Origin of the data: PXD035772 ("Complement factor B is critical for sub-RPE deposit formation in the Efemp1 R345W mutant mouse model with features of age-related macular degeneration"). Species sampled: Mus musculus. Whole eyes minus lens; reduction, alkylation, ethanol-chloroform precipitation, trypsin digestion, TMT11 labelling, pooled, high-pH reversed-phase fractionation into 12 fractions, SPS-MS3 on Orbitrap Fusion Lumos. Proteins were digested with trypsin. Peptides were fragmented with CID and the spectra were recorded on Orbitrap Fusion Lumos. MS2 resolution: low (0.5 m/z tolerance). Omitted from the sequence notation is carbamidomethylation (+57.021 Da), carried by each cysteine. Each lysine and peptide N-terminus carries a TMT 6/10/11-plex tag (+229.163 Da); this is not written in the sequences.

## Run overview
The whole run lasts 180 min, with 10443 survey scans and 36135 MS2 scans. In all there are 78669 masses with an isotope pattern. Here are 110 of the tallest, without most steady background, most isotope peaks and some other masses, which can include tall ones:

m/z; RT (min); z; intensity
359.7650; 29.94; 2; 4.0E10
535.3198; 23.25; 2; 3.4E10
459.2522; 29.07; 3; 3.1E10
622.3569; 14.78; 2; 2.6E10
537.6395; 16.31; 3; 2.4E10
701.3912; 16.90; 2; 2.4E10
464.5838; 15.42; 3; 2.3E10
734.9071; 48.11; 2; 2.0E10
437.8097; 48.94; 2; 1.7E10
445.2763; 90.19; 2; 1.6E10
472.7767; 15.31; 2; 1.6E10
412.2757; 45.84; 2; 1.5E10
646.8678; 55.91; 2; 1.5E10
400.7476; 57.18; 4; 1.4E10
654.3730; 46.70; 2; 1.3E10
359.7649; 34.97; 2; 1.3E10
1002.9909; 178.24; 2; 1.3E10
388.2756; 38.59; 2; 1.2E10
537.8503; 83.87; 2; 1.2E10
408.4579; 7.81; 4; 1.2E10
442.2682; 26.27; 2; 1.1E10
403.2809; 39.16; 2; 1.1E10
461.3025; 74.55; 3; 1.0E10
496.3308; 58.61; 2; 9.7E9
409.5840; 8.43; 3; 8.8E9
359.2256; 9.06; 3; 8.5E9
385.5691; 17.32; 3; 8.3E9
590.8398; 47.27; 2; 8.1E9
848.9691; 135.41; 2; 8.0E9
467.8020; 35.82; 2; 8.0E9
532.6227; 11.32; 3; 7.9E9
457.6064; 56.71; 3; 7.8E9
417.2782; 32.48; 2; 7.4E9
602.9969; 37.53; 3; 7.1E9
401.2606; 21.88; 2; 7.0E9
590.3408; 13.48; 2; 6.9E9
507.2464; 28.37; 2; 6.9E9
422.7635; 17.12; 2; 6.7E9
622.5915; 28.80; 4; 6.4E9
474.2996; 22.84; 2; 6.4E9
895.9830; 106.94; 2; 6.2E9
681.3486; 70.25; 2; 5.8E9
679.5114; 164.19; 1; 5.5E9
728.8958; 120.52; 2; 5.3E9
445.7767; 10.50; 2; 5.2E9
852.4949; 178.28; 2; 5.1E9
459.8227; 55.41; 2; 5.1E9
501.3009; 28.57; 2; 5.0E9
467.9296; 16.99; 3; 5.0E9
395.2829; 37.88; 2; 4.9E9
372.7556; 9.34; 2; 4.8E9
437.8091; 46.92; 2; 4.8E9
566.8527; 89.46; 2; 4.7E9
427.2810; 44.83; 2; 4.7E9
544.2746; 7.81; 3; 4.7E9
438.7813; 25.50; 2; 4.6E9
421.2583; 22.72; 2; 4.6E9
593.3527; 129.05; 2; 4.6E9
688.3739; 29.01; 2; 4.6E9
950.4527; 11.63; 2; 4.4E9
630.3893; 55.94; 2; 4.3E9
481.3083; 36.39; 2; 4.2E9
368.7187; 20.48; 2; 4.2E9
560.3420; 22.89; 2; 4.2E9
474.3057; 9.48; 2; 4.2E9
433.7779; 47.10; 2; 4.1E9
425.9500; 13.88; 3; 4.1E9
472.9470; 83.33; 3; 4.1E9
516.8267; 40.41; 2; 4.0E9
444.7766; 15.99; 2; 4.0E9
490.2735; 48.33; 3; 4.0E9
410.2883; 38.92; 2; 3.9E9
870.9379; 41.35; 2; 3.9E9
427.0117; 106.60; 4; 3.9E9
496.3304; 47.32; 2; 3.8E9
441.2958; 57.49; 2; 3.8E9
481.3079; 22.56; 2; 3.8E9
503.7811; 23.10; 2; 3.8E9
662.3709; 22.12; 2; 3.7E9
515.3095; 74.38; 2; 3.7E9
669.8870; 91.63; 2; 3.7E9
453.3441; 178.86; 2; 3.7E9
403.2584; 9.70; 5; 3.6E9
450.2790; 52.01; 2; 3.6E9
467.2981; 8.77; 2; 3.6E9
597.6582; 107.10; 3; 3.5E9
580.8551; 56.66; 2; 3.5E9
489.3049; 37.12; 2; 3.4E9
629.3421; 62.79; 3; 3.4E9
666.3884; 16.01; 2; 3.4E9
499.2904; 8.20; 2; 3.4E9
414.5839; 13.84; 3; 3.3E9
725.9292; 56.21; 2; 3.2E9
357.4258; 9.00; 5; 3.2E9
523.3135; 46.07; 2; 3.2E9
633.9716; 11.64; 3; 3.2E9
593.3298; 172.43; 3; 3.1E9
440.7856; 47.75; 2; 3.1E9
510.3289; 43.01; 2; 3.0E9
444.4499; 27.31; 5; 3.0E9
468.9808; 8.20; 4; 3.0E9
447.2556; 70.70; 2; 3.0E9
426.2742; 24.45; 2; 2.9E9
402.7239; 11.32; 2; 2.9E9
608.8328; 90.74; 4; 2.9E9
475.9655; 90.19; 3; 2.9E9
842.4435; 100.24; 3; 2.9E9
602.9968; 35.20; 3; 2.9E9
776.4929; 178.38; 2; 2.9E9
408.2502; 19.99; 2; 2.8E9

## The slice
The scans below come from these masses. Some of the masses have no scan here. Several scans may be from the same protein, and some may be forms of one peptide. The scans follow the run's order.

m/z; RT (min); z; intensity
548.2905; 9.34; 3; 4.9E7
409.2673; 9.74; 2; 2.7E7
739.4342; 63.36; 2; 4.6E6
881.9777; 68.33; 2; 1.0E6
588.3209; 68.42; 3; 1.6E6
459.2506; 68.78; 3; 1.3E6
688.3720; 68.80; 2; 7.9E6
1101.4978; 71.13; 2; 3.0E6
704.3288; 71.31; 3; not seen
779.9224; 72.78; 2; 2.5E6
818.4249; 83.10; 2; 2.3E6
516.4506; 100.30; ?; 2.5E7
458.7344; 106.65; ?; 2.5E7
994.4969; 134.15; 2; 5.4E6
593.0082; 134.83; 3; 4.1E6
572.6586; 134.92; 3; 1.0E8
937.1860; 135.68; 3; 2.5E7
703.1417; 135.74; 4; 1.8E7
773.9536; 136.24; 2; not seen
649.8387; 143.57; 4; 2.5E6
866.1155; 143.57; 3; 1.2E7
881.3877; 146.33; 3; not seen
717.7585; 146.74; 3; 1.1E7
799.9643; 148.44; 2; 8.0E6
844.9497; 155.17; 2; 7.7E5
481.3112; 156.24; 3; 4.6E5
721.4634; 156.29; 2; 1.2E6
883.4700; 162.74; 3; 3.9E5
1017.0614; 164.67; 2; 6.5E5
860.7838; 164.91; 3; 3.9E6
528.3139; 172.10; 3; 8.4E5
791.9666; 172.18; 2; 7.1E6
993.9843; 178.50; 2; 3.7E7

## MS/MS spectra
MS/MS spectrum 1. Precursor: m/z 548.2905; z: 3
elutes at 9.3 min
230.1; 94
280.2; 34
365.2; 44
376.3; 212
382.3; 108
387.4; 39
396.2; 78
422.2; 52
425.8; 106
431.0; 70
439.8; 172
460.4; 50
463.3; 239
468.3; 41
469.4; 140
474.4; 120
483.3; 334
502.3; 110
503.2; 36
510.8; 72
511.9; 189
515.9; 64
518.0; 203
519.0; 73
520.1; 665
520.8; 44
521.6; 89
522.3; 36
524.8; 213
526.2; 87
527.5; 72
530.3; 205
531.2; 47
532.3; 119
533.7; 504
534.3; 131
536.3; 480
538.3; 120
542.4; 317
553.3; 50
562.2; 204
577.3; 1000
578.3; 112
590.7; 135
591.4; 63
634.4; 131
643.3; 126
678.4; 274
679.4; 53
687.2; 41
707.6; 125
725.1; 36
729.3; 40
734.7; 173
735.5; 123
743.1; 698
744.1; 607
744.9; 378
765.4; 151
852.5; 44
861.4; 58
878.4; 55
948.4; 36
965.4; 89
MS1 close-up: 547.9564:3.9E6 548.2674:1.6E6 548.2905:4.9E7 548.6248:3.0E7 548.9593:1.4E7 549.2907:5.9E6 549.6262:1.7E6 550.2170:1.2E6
Candidate: RASCSSSTGGSK (99%)
Protein: Glycogen [starch] synthase, muscle (Gys1, Q9Z1E4)
Peak identities: y4 = 577.3; y3 = 520.1; b8 2+ = 533.7; b7 2+ = 483.3; parent-H2O 3+ = 542.4; y5 = 678.4; y2 = 463.3; b8-H2O 2+ = 524.8; y1 = 376.3; b9 2+ = 562.2; b6 2+ = 439.8; y6 = 765.4; b10 2+ = 590.7; b11 2+ = 634.4; b7-H2O 2+ = 474.4; y4 isotope = 578.3; y3-H2O = 502.3; b7 = 965.4; b5 2+ = 396.2; b6-NH3 = 861.4; b6 = 878.4; y5 isotope = 679.4; b9-H2O 2+ = 553.3; y7 = 852.5; b4-NH3 = 687.2; y3-H2O isotope = 503.2; b7-NH3 = 948.4

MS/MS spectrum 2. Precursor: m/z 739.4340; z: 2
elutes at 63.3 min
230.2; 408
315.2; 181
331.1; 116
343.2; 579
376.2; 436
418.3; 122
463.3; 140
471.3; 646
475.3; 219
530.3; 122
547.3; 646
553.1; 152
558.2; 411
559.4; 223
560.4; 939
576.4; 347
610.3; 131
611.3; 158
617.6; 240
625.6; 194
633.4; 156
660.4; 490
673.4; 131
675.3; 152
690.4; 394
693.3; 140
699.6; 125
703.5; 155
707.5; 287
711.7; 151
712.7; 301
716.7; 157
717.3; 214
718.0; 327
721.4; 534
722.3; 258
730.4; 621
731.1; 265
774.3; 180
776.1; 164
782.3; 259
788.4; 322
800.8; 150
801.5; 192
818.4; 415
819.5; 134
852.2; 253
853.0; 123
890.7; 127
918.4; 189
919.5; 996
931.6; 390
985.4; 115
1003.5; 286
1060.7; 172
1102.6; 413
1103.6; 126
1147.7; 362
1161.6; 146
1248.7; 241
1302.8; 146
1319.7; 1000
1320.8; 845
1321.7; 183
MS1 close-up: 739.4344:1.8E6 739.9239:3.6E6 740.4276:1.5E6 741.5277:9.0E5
Candidate: TSEIQSQVK (99%)
Protein: Apolipoprotein A-II (Apoa2, Q6LD55)
Peak identities: b3 = 547.3; parent-H2O 2+ = 730.4; b4 = 660.4; y1 = 376.2; y5 = 818.4; b8 = 1102.6; y4 = 690.4; y6 = 931.6; y8 = 1147.7; b5 = 788.4; b7 = 1003.5; y2 = 475.3; y7 = 1060.7; y5 isotope = 819.5; y4-NH3 = 673.4; b8 isotope = 1103.6; b2 = 418.3; b1 = 331.1

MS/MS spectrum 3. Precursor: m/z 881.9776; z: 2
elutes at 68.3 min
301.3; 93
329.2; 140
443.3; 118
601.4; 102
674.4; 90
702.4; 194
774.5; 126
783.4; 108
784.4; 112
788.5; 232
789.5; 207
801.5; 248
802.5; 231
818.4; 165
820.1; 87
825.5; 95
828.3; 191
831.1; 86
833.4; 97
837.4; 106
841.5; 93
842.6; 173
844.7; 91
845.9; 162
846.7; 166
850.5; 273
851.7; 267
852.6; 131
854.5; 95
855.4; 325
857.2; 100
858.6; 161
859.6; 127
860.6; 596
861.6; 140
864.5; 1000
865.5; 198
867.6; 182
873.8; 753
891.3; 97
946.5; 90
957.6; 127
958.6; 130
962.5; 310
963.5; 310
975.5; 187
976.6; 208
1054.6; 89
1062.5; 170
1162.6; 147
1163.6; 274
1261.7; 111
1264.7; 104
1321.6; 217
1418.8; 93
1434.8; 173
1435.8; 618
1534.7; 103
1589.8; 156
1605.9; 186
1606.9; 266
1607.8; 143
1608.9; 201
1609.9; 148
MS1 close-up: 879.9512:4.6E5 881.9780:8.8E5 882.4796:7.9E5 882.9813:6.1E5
Candidate: VNGTTVSSPSTSLQR (90%)
Protein: Dystrophin (Dmd, P11531)
Peak identities: y9 = 962.5; b6 = 801.5; y7 = 788.5; b5 = 702.4; b8 = 975.5; y14 = 1434.8; y11 = 1162.6; b1 = 329.2; b8-NH3 = 958.6; b8-H2O = 957.6; b2 = 443.3; b6-NH3 = 784.4; b6-H2O = 783.4; b4 = 601.4; a1 = 301.3; y6-NH3 or a5 = 674.4; b9-H2O = 1054.6

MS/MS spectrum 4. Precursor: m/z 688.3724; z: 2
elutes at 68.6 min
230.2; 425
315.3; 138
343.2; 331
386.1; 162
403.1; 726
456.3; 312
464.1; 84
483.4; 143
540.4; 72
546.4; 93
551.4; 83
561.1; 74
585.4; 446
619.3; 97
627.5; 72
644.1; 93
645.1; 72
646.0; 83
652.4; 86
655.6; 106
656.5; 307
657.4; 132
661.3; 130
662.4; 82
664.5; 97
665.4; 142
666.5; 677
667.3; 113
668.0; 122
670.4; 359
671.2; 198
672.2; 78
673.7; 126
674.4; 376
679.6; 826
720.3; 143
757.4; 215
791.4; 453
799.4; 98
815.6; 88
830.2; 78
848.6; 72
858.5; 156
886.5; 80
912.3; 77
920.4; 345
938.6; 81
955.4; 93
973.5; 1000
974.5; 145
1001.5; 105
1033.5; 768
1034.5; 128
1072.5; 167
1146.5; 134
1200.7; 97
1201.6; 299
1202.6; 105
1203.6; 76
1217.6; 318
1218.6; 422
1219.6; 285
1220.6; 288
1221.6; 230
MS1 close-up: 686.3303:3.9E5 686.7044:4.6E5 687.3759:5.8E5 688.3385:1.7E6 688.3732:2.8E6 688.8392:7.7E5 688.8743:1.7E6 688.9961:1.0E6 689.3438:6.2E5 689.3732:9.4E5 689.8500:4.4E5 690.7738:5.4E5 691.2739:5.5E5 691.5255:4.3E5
Candidate: ILEATTDNNR (99%)
Protein: Keratin, type I cytoskeletal 13 (Krt13, P08730) (or a close relative)
Peak identities: b7 = 973.5; parent-H2O 2+ = 679.6; y9 = 1033.5; y3 = 403.1; y7 = 791.4; b3 = 585.4; y8 = 920.4; b1 = 343.2; b2 = 456.3; b4 = 656.5; b9 = 1201.6; b5 = 757.4; y3-NH3 = 386.1; b6 = 858.5; b7 isotope = 974.5; y6 = 720.3; a1 = 315.3; b4 isotope = 657.4; y9 isotope = 1034.5; b9 isotope = 1202.6; y5 = 619.3

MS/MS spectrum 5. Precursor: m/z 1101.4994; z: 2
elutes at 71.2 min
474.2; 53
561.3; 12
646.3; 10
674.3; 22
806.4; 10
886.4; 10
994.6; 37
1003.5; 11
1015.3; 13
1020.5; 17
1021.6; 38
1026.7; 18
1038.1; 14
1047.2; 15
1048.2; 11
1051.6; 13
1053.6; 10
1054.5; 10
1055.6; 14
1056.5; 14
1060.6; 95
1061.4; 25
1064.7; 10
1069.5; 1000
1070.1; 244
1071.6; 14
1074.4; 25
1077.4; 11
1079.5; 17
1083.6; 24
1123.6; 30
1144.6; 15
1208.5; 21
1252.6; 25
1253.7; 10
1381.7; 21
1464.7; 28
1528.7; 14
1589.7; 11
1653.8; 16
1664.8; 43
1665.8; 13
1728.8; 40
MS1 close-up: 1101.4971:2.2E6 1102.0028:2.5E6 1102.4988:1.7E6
Candidate: EDSIM(+15.99)EEESTSAVSEASR (90%)
Protein: E3 ubiquitin-protein ligase UBR1 (Ubr1, O70481)
Peak identities: b2 = 474.2; y16 = 1728.8; y10 = 994.6; y11 = 1123.6; y12 = 1252.6; b4 = 674.3; b8 = 1208.5; y13 = 1381.7; b7 = 1079.5; y12 isotope = 1253.7; y8 = 806.4

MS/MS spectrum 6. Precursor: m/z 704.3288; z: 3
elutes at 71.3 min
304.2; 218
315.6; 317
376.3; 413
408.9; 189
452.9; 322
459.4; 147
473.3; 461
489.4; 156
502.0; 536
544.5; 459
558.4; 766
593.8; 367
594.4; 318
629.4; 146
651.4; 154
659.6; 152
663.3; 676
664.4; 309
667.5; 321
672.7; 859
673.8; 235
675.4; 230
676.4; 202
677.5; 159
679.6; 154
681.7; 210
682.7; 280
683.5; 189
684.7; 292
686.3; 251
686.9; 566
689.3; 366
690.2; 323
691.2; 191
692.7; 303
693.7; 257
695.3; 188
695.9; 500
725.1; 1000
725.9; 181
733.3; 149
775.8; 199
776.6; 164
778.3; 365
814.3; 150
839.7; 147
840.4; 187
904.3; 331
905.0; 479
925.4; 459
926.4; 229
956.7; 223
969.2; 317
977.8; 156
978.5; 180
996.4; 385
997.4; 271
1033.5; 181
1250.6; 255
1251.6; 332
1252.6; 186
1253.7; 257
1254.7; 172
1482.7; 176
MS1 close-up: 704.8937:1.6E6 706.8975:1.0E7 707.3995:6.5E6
Candidate: REDGEEGIAFDTEEER (99%)
Protein: Pre-mRNA-splicing factor ATP-dependent RNA helicase PRP16 (Dhx38, Q80X98)
Peak identities: b11 2+ = 725.1; b8 2+ = 558.4; y5 = 663.3; b7 2+ = 502.0; b6 2+ = 473.3; y7 = 925.4; y8 = 996.4; b9 2+ = 593.8; y6 = 778.3; b14 2+ = 904.3; b10 2+ = 667.5; b3 2+ = 315.6; b15 2+ = 969.2; y5 isotope = 664.4; y8 isotope = 997.4; y7 isotope = 926.4; y2 = 304.2; b12 2+ = 775.8; b5 2+ = 408.9; b13 2+ = 840.4

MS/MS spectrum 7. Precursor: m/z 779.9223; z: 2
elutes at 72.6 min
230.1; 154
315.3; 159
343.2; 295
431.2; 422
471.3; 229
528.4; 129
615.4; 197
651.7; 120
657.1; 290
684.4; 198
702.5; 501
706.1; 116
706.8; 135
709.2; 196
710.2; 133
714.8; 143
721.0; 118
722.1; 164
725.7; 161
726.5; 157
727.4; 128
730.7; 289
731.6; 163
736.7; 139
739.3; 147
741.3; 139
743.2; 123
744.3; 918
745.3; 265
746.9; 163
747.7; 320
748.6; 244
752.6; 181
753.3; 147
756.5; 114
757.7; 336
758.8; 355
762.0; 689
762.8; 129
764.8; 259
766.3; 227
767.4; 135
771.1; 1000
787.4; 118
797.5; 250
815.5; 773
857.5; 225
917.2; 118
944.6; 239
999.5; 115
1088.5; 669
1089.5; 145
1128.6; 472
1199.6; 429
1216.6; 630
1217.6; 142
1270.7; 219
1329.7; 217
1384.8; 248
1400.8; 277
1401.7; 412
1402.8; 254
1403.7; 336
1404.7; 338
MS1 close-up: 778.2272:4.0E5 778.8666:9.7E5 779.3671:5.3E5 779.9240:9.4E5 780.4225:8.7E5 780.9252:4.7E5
Candidate: LQGSSLPSEAANR (99%)
Protein: Trafficking protein particle complex subunit 9 (Trappc9, Q3U0M1)
Peak identities: parent-H2O 2+ = 771.1; y7 = 744.3; b6 = 815.5; y11 = 1088.5; y12 = 1216.6; b5 = 702.5; b9 = 1128.6; b10 = 1199.6; y4 = 431.2; b1 or y3-NH3 = 343.2; y7 isotope = 745.3; b6-H2O = 797.5; b12 = 1384.8; b2 = 471.3; y8 = 857.5; b11 = 1270.7; b5-H2O = 684.4; b4 = 615.4; a1 = 315.3; y11 isotope = 1089.5; y12 isotope = 1217.6; b3 = 528.4; b8 = 999.5

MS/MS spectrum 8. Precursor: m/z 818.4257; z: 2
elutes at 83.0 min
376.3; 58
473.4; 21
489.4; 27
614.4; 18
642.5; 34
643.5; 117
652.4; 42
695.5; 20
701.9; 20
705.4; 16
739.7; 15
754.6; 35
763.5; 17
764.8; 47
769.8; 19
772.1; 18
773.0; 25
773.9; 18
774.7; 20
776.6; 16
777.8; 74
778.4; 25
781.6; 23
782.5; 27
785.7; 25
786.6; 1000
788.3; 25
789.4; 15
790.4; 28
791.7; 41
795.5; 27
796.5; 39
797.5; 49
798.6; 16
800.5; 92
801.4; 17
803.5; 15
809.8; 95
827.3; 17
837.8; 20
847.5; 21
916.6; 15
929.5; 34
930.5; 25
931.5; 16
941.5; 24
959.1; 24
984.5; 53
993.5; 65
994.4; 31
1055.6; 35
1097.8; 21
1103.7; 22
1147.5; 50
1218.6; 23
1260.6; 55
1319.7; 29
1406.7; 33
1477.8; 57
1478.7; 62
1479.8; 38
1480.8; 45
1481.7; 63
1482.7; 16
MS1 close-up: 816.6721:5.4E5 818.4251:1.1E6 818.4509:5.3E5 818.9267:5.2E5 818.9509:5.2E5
Candidate: STYNCEYIK (90%)
Protein: GPI-linked NAD(P)(+)--arginine ADP-ribosyltransferase 1 (Art1, Q60935)
Peak identities: parent-H2O 2+ = 809.8; y1 = 376.3; b8 = 1260.6; b6 = 984.5; b7 = 1147.5; y3 = 652.4; y6 = 1055.6; y8 = 1319.7; y2 = 489.4; y5 = 941.5; y4 = 781.6; y7 = 1218.6; b4 = 695.5

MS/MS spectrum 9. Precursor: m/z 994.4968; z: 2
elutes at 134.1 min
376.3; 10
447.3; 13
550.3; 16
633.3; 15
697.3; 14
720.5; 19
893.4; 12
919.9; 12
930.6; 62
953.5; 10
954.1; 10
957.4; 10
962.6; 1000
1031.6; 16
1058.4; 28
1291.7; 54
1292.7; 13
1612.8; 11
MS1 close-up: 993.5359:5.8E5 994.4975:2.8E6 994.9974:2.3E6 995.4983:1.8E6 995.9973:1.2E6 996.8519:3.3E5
Candidate: CCM(+15.99)PYTPICIAK (90%)
Protein: Xaa-Pro aminopeptidase 1 (Xpnpep1, Q6P1B1)
Peak identities: y6 = 930.6; y9 = 1291.7; b6 = 1058.4; y4 = 720.5; b2 = 550.3; b3 = 697.3; y2 = 447.3; y9 isotope = 1292.7; b11 = 1612.8; y1 = 376.3; b5 = 957.4

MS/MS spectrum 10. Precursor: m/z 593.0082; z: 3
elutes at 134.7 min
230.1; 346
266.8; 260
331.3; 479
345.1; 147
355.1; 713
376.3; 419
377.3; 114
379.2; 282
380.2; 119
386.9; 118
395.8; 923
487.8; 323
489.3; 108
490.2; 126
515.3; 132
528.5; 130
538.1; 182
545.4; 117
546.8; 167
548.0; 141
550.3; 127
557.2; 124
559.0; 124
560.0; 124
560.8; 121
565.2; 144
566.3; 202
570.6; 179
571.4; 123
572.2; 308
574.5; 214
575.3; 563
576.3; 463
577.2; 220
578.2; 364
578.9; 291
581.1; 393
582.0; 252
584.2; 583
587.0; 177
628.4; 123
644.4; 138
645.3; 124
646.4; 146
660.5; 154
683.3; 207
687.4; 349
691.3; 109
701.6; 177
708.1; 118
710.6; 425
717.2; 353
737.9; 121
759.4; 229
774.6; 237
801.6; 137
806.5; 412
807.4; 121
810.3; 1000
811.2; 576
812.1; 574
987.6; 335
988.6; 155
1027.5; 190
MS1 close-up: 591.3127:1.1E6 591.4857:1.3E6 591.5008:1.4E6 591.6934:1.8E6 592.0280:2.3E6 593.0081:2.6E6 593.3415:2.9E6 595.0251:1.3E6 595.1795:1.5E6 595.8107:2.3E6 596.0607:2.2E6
Candidate: DISTILDEERK (99%)
Protein: Remodeling and spacing factor 1 (Rsf1, E9PWW9)
Peak identities: y4 2+ = 395.8; y3 2+ = 331.3; y1 = 376.3; y10 2+ = 717.2; b7 = 987.6; y2 2+ = 266.8; b5 = 759.4; y7 2+ = 566.3; parent-H2O 3+ = 587.0; b10 2+ = 701.6; b7 isotope = 988.6; y9 2+ = 660.5; b1 = 345.1; b4 = 646.4; y3-NH3 = 644.4; y2-NH3 = 515.3; b8 2+ = 559.0; b4-H2O = 628.4; b3 = 545.4; y1 isotope = 377.3

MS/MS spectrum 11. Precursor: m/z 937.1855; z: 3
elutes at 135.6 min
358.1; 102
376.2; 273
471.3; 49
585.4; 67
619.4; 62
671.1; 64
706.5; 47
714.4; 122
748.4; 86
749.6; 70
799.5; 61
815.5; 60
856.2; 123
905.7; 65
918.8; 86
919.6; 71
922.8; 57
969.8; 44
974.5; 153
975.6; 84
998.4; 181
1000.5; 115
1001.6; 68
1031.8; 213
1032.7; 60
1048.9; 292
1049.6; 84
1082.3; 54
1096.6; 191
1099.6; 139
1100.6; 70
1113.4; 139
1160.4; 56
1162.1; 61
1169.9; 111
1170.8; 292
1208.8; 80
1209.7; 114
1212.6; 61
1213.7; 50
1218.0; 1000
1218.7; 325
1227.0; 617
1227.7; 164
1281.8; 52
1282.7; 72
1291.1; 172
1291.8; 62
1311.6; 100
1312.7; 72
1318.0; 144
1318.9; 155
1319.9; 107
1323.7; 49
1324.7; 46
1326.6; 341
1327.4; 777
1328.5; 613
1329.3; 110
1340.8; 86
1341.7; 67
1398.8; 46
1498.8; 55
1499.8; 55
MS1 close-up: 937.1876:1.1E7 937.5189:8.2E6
Candidate: QLNETGGAVLVSAPIRPEEQDK (99%)
Protein: Dystrophin (Dmd, P11531)
Peak identities: b21 2+ = 1218.0; y21 2+ = 1227.0; y18 2+ = 1048.9; y1 = 376.2; b18 2+ = 1031.8; b19 2+ = 1096.6; y17 2+ = 998.4; y6 = 974.5; y19 2+ = 1113.4; b9 = 1099.6; y13 2+ = 856.2; b4 = 714.4; b8 = 1000.5; y20 2+ = 1169.9; b1 = 358.1; b11 = 1311.6; b16 2+ = 918.8; y9 = 1340.8; y4 = 748.4; y6 isotope = 975.6; b11 isotope = 1312.7; b9 isotope = 1100.6; b8 isotope = 1001.6; b3 = 585.4; y9 isotope = 1341.7; y14 2+ = 905.7; y3 = 619.4; y12 2+ = 799.5; b10 = 1212.6; b5 = 815.5; b20 2+ = 1160.4; y11 isotope = 1499.8; y11 = 1498.8; b10 isotope = 1213.7; y9-NH3 = 1323.7; b2 = 471.3; y10 2+ = 706.5; b12 = 1398.8; y9-NH3 isotope = 1324.7; y16 2+ = 969.8

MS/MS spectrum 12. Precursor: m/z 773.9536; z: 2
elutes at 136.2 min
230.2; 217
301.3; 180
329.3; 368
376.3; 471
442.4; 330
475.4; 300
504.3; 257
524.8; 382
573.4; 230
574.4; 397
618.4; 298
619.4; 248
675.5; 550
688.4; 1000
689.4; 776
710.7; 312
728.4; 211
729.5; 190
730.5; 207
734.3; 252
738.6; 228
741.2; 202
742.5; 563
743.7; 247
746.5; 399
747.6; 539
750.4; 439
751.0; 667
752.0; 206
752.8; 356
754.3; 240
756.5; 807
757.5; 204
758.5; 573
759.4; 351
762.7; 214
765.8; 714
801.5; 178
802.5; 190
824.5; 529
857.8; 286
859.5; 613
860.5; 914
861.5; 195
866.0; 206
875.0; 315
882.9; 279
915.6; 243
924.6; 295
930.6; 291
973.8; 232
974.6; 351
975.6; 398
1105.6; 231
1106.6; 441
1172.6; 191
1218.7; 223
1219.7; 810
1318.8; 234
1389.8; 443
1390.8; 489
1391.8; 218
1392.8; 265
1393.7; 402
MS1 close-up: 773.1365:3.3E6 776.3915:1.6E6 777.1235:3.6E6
Candidate: VLMDLQNQK (99%)
Protein: Dystrophin (Dmd, P11531)
Peak identities: b4 = 688.4; y5 = 859.5; y1 = 376.3; y4 = 746.5; b1 = 329.3; y6 = 974.6; b2 = 442.4; y3 = 618.4; y2 = 504.3; y7 = 1105.6; b3 = 573.4; y8 = 1218.7; y4-H2O = 728.4; a1 = 301.3; b5 = 801.5

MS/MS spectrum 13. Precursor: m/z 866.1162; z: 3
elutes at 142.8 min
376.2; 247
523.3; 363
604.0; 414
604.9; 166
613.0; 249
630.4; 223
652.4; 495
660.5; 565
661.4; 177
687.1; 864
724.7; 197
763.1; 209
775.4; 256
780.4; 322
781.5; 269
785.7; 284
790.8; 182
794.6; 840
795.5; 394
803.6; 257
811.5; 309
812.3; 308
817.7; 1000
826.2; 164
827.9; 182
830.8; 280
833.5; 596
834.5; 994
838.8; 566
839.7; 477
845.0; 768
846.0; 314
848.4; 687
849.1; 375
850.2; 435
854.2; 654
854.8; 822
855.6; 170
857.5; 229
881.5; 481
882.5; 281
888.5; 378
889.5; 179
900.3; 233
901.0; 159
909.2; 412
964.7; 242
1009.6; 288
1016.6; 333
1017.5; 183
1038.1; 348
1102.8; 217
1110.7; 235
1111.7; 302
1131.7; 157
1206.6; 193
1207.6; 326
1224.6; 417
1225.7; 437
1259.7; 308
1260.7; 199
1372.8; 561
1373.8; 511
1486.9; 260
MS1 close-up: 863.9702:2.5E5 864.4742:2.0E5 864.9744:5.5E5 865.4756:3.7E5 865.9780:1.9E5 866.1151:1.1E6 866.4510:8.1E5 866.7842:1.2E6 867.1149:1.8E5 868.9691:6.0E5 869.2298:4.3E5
Candidate: PYAVDLQDQINTQTQEM(+15.99)K (99%)
Protein: Apolipoprotein A-IV (Apoa4, P06728)
Peak identities: b10 2+ = 687.1; b12 2+ = 794.6; y12 2+ = 854.8; b4 = 660.5; b10 = 1372.8; b10 isotope = 1373.8; y3 = 652.4; y5 = 881.5; y8 = 1224.6; b14 2+ = 909.2; b6 = 888.5; y2 = 523.3; b7 = 1016.6; y4 = 780.4; b9 = 1259.7; y6 = 1009.6; b12-H2O 2+ = 785.7; y5 isotope = 882.5; b11 = 1486.9; b5 = 775.4; y8 2+ = 613.0; y1 = 376.2; y7 = 1110.7; b14-H2O 2+ = 900.3; b9 2+ = 630.4; b9 isotope = 1260.7; y8-H2O = 1206.6; b7 isotope = 1017.5; y11 2+ = 790.8; b6 isotope = 889.5; b4 isotope = 661.4; b8 = 1131.7

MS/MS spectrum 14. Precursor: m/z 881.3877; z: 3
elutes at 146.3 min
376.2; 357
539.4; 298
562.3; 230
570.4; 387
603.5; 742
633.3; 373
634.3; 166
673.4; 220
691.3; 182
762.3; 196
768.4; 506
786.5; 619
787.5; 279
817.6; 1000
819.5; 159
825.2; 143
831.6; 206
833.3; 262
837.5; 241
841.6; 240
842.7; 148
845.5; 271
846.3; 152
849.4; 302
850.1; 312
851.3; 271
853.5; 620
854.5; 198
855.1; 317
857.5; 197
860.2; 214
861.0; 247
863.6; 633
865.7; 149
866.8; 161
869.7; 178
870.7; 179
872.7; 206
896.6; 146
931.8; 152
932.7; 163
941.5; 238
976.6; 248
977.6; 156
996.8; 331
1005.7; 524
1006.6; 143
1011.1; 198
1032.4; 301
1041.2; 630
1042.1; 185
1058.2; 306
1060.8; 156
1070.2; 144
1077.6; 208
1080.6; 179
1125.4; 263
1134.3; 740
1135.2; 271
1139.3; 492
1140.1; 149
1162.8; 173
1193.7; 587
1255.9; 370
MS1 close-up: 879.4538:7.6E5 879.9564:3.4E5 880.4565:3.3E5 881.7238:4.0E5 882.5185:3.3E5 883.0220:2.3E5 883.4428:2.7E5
Candidate: DNLTLW(+3.99)TSDTQGDEAEAGEGGEN (40%)
Protein: 14-3-3 protein zeta/delta (Ywhaz, P63101), if the peptide is right
Peak identities: b19 2+ or y12 = 1134.3; b17 2+ = 1041.2; b5 = 786.5; b16 2+ = 1005.7; y7 = 633.3; b22 2+ = 1255.9; y4 = 376.2; b16-H2O 2+ = 996.8; b5 isotope = 787.5; y9 = 833.3; b6 = 976.6; y6 = 562.3; b4 = 673.4; b7 = 1077.6; y8 = 762.3; b20 2+ = 1162.8; y7 isotope = 634.3; b18-H2O 2+ or b7-NH3 = 1060.8; b6 isotope = 977.6; b14-H2O 2+ = 896.6

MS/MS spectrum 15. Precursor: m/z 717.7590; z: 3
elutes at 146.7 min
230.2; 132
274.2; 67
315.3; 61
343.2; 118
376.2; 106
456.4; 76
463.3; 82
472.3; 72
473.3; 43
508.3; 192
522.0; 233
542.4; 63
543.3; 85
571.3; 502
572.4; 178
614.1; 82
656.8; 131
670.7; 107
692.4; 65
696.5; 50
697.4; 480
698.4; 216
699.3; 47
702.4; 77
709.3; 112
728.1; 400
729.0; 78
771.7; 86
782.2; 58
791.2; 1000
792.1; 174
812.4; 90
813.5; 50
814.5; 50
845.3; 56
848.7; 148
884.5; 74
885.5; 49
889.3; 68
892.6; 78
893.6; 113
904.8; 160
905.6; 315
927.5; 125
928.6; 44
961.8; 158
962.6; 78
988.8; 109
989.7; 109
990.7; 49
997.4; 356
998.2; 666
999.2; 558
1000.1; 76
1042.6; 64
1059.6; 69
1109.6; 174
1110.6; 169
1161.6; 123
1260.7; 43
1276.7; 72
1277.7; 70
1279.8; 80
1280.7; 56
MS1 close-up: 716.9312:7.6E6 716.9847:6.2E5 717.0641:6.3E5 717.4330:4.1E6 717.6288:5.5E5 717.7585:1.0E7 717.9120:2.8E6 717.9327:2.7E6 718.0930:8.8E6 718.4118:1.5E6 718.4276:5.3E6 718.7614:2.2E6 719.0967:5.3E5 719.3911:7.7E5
Candidate: IIDNKPSIDSFSK (99%)
Protein: ATP-dependent translocase ABCB1 (Abcb1a, P21447)
Peak identities: y10 2+ = 791.2; b3 = 571.3; y4 = 697.4; b9 2+ = 728.1; b5 2+ = 522.0; y4 isotope = 698.4; b3 isotope = 572.4; y8 = 1109.6; y12 2+ = 904.8; y11 2+ = 848.7; b1 = 343.2; b8 2+ = 670.7; y1 = 376.2; y5 = 812.4; b10 2+ = 771.7; a3 = 543.3; b7 2+ = 614.1; y2 = 463.3; b2 = 456.4; b5 = 1042.6; a1 = 315.3; y5 isotope = 813.5

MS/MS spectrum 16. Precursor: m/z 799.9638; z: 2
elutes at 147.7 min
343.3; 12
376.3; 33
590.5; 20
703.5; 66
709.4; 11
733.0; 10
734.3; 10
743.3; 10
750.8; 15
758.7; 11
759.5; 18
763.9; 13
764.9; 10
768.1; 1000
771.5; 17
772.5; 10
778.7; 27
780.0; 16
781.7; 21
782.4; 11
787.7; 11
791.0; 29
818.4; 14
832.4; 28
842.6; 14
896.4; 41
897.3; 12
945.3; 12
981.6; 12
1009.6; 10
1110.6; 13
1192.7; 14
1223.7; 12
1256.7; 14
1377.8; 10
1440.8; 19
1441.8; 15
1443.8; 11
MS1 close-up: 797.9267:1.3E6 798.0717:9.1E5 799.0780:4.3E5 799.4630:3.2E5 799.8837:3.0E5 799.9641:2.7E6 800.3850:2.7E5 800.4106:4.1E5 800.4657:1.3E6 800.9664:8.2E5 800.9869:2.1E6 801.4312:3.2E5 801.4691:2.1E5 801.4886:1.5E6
Candidate: LM(+15.99)QYDITIK (90%)
Protein: Inter-alpha-trypsin inhibitor heavy chain H1 (Itih1, Q61702)
Peak identities: y4 = 703.5; b5 = 896.4; y1 = 376.3; parent-H2O 2+ = 791.0; b7 = 1110.6; b5 isotope = 897.3; b8 = 1223.7

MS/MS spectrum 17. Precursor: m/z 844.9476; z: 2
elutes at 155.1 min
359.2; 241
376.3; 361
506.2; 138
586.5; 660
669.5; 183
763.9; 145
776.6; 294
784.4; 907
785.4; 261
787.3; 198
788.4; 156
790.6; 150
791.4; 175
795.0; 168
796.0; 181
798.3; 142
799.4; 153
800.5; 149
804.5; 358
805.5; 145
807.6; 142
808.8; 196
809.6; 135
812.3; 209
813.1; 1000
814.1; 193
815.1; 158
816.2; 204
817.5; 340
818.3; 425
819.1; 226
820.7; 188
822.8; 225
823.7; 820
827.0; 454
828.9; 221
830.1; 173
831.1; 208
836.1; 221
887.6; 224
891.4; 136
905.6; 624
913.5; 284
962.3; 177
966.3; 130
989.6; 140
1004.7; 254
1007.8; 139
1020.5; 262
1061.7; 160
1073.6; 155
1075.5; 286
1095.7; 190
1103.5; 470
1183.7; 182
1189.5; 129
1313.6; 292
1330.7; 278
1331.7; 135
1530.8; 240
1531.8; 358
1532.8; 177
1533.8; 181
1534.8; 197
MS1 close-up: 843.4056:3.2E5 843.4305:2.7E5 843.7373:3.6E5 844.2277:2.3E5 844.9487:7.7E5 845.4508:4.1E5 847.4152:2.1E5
Candidate: EFYDEW(+3.99)PIK (90%)
Protein: Cone cGMP-specific 3',5'-cyclic phosphodiesterase subunit alpha' (Pde6c, Q91ZQ1)
Peak identities: b4 = 784.4; y3 = 586.5; y5 = 905.6; b6 = 1103.5; y1 = 376.3; y4 = 776.6; b8 = 1313.6; a6 = 1075.5; b5 = 913.5; y8 = 1330.7; y6 = 1020.5; b4 isotope = 785.4; b1 = 359.2; y5-H2O = 887.6; parent-H2O 2+ = 836.1; b3 = 669.5; y7 = 1183.7; b2 = 506.2; y8 isotope = 1331.7

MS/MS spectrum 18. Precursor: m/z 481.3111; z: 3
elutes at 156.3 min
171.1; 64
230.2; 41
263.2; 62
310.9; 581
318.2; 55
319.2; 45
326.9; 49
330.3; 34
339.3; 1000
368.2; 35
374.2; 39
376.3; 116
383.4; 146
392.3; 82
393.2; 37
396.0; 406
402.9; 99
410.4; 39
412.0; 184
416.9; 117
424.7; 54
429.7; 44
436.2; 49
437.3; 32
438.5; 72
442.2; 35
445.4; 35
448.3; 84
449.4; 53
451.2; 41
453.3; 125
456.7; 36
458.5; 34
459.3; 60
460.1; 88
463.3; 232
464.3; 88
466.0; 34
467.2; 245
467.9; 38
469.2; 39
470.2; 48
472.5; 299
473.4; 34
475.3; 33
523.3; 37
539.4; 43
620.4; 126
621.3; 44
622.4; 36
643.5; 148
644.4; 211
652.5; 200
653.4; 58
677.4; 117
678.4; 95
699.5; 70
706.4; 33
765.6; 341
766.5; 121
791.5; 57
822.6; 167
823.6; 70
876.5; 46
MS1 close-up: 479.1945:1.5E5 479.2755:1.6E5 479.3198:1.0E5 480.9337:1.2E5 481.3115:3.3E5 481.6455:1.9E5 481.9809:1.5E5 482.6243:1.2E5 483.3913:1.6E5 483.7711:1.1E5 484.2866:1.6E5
Candidate: PVIILGPM(+15.99)K (95%)
Protein: Disks large homolog 1 (Dlg1, Q811D0) (or a close relative)
Peak identities: y4 2+ = 339.3; y3 2+ = 310.9; y5 2+ = 396.0; b5 = 765.6; b4 = 652.5; b6 2+ = 412.0; b6 = 822.6; b5 2+ = 383.4; y3 = 620.4; b5 isotope = 766.5; y4 = 677.4; y1 = 376.3; b6-H2O 2+ = 402.9; b6 isotope = 823.6; b4 isotope = 653.4; y3 isotope = 621.3; b3 = 539.4; y2 = 523.3

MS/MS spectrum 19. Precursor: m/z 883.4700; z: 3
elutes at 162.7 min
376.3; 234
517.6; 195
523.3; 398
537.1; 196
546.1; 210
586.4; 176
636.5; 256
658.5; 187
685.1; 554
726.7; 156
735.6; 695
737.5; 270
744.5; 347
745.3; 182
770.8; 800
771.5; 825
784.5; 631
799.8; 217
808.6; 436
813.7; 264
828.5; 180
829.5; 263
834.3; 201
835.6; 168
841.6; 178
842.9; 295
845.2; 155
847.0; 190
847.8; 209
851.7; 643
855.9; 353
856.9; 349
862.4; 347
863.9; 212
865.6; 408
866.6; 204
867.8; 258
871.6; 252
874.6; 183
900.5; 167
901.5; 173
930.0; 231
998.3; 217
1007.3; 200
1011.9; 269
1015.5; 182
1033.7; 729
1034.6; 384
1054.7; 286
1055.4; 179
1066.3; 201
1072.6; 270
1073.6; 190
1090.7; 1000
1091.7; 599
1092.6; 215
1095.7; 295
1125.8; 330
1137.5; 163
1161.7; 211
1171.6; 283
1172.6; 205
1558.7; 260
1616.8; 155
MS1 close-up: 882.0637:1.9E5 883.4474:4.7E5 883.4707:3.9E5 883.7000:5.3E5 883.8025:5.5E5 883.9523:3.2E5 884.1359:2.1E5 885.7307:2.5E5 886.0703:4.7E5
Candidate: VEDGAGAAGDVGSATAGPAQTLFK (99%)
Protein: Zinc finger and BTB domain containing 47 (Zbtb47, E9PZ11)
Peak identities: y8 = 1090.7; b16-H2O 2+ = 770.8; y7 = 1033.7; b15-H2O 2+ = 735.6; y8 isotope = 1091.7; b14-H2O 2+ = 685.1; b17 2+ = 808.6; y5 = 865.6; y2 = 523.3; y7 isotope = 1034.6; b15 2+ = 744.5; b22-H2O 2+ = 1054.7; b11 = 1171.6; y4 = 737.5; b10 = 1072.6; b7 = 829.5; b16 = 1558.7; y3 = 636.5; y1 = 376.3; y9 = 1161.7; y8 2+ = 546.1; b11 isotope = 1172.6; y5 isotope = 866.6; b21 2+ = 1007.3; y7 2+ = 517.6; b10 isotope = 1073.6; b13 2+ = 658.5; b11 2+ = 586.4; y17-H2O 2+ = 901.5; b8 = 900.5; b23 2+ = 1137.5

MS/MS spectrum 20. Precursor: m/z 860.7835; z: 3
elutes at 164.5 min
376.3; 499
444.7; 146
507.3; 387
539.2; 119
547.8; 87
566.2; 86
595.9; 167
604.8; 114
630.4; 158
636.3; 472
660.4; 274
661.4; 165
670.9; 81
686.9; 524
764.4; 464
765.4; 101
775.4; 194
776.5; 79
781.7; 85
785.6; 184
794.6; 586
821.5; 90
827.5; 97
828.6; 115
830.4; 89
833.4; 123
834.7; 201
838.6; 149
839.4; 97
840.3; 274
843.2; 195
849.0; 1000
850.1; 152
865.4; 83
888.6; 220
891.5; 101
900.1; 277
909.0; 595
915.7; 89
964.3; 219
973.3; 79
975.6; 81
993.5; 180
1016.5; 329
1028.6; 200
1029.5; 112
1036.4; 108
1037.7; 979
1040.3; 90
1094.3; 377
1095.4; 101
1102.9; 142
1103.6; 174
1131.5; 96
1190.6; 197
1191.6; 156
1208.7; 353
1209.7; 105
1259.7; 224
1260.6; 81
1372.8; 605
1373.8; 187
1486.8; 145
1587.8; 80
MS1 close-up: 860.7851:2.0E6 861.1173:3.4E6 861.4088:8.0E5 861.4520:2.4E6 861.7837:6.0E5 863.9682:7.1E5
Relative to scan 13, the neutral mass is about 16.00 Da lighter. Shared peaks include scan 13's b9, b9 2+, b10, b10 2+, b11, b12 2+, b14 2+ and y1. Moved by the same mass: scan 13's y2 to 507.3, y3 to 636.3, y4 to 764.4, y5 to 865.4, y6 to 993.5.
Candidate: PYAVDLQDQINTQTQEMK (98%)
Protein: Apolipoprotein A-IV (Apoa4, P06728)
Peak identities: b16 2+ = 1037.7; b10 = 1372.8; b14 2+ = 909.0; b12 2+ = 794.6; b10 2+ = 686.9; y1 = 376.3; y3 = 636.3; y4 = 764.4; y2 = 507.3; b17-H2O 2+ = 1094.3; y8 = 1208.7; b7 = 1016.5; b14-H2O 2+ = 900.1; b4 = 660.4; b9 = 1259.7; b6 = 888.6; b16-H2O 2+ = 1028.6; y8-H2O = 1190.6; b5 = 775.4; b10 isotope = 1373.8; b12-H2O 2+ = 785.6; y6 = 993.5; b9 2+ = 630.4; b11 = 1486.8; y8 2+ = 604.8; y8 isotope = 1209.7; y4 isotope = 765.4; b8 = 1131.5; y7 2+ = 547.8; y5 = 865.4; y6-H2O = 975.6; b9 isotope = 1260.6; b12 = 1587.8; b15 2+ = 973.3; b5 isotope = 776.5

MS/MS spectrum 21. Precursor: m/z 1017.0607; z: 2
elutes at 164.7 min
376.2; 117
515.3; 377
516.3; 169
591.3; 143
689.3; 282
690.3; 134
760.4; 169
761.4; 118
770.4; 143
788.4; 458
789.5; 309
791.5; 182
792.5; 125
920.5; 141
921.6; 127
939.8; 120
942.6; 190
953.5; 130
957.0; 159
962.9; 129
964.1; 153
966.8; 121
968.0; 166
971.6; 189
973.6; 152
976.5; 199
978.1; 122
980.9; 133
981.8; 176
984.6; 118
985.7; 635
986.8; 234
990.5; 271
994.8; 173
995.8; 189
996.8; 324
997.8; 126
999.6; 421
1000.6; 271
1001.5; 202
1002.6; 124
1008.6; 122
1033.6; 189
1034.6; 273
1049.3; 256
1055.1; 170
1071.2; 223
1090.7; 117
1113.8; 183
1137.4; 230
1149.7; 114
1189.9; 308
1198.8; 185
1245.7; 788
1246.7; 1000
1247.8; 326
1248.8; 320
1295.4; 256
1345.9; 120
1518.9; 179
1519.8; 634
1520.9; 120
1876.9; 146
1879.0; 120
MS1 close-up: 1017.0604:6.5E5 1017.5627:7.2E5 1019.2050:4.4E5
Candidate: GIDSSVPDIESLSQK (99%)
Protein: Remodeling and spacing factor 1 (Rsf1, E9PWW9)
Peak identities: y9 = 1245.7; b6 = 788.4; b3 = 515.3; b5 = 689.3; y7 = 1033.6; y5 = 791.5; y12 = 1518.9; a6 = 760.4; b3 isotope = 516.3; b6-H2O = 770.4; y3 = 591.3; y6 = 920.5; b5 isotope = 690.3; y1 = 376.2

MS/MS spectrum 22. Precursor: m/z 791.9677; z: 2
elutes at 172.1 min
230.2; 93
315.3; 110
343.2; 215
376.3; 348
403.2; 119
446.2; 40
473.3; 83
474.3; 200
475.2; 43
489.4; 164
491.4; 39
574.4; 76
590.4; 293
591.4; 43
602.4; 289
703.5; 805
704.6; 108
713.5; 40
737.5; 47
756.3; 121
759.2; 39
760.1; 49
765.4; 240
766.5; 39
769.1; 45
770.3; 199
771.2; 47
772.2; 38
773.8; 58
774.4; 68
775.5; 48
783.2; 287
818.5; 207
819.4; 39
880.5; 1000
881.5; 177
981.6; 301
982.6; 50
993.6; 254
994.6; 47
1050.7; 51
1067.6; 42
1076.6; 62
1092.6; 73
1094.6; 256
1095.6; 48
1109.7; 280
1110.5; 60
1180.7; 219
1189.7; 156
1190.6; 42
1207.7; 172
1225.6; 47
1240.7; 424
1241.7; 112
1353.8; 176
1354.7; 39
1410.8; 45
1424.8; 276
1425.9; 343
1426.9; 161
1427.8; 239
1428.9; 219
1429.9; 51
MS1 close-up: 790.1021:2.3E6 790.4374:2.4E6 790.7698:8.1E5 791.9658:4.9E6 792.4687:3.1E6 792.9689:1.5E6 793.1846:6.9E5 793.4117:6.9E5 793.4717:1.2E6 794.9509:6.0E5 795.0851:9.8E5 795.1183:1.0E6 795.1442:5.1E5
Against scan 16, this peptide measures about 15.99 Da lighter. Recurring here: that scan's y1 and y4. Shifted by that mass: scan 16's b5 to 880.5, b7 to 1094.6, b8 to 1207.7.
Candidate: LMQYDITIK (99%)
Protein: Inter-alpha-trypsin inhibitor heavy chain H1 (Itih1, Q61702)
Peak identities: b5 = 880.5; y4 = 703.5; y8 = 1240.7; y1 = 376.3; y6 = 981.6; y3 = 590.4; b3 = 602.4; parent-H2O 2+ = 783.2; y7 = 1109.7; b7 = 1094.6; b6 = 993.6; b4 = 765.4; b1 = 343.2; y5 = 818.5; b2 = 474.3; b5 isotope = 881.5; b8 = 1207.7; y2 = 489.4; b8-H2O = 1189.7; y8 isotope = 1241.7; a1 = 315.3; y4 isotope = 704.6; a3 = 574.4; y7-NH3 = 1092.6; b7-H2O = 1076.6; y7 isotope = 1110.5; y6 isotope = 982.6; b7 isotope = 1095.6; b6 isotope = 994.6; a4 = 737.5; b2 isotope = 475.2; y3 isotope = 591.4; a2 = 446.2; b4 isotope = 766.5; y5 isotope = 819.4; y6 2+ = 491.4

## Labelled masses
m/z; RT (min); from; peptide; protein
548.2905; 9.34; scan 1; RASCSSSTGGSK; Gys1
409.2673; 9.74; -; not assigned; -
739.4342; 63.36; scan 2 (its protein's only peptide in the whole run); TSEIQSQVK; Apoa2 (rests on one peptide)
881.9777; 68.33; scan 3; VNGTTVSSPSTSLQR; Dmd
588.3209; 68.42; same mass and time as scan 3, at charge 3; VNGTTVSSPSTSLQR; Dmd
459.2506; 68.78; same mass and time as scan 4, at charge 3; ILEATTDNNR; Krt13 (or a close relative)
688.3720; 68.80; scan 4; ILEATTDNNR; Krt13 (or a close relative)
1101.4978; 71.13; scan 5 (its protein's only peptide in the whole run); EDSIM(+15.99)EEESTSAVSEASR; Ubr1 (rests on one peptide)
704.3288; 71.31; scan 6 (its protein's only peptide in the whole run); REDGEEGIAFDTEEER; Dhx38 (rests on one peptide)
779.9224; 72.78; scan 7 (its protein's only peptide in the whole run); LQGSSLPSEAANR; Trappc9 (rests on one peptide)
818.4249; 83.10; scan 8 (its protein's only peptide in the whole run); STYNCEYIK; Art1 (rests on one peptide)
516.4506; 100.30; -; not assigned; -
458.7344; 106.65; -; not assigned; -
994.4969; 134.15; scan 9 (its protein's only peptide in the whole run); CCM(+15.99)PYTPICIAK; Xpnpep1 (rests on one peptide)
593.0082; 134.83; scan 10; DISTILDEERK; Rsf1
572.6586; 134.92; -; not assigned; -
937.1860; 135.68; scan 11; QLNETGGAVLVSAPIRPEEQDK; Dmd
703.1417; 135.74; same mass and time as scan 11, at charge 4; QLNETGGAVLVSAPIRPEEQDK; Dmd
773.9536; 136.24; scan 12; VLMDLQNQK; Dmd
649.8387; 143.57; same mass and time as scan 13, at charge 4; PYAVDLQDQINTQTQEM(+15.99)K; Apoa4
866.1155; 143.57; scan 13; PYAVDLQDQINTQTQEM(+15.99)K; Apoa4
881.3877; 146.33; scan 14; DNLTLW(+3.99)TSDTQGDEAEAGEGGEN (only a guess); Ywhaz, if the peptide is right
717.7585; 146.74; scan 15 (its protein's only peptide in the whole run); IIDNKPSIDSFSK; Abcb1a (rests on one peptide)
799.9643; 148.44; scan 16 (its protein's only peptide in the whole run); LM(+15.99)QYDITIK; Itih1 (rests on one peptide)
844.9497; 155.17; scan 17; EFYDEW(+3.99)PIK; Pde6c
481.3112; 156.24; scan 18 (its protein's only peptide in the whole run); PVIILGPM(+15.99)K; Dlg1 (or a close relative) (rests on one peptide)
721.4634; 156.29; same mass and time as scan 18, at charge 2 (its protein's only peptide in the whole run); PVIILGPM(+15.99)K; Dlg1 (or a close relative) (rests on one peptide)
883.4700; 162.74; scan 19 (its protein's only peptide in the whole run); VEDGAGAAGDVGSATAGPAQTLFK; Zbtb47 (rests on one peptide)
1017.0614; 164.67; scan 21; GIDSSVPDIESLSQK; Rsf1
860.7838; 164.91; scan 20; PYAVDLQDQINTQTQEMK; Apoa4
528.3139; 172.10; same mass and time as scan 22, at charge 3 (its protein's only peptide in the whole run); LMQYDITIK; Itih1 (rests on one peptide)
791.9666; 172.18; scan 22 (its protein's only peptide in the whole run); LMQYDITIK; Itih1 (rests on one peptide)
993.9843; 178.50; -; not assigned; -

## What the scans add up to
- Scans 3, 11 and 12: 3 peptides of Dystrophin (Dmd, P11531). These scans cover residues 450-458, 2269-2290 and 3599-3613 of its 3678 residues.
- Scans 10 and 21: 2 peptides of Remodeling and spacing factor 1 (Rsf1, E9PWW9). These scans cover residues 516-530 and 1065-1075 of its 1441 residues.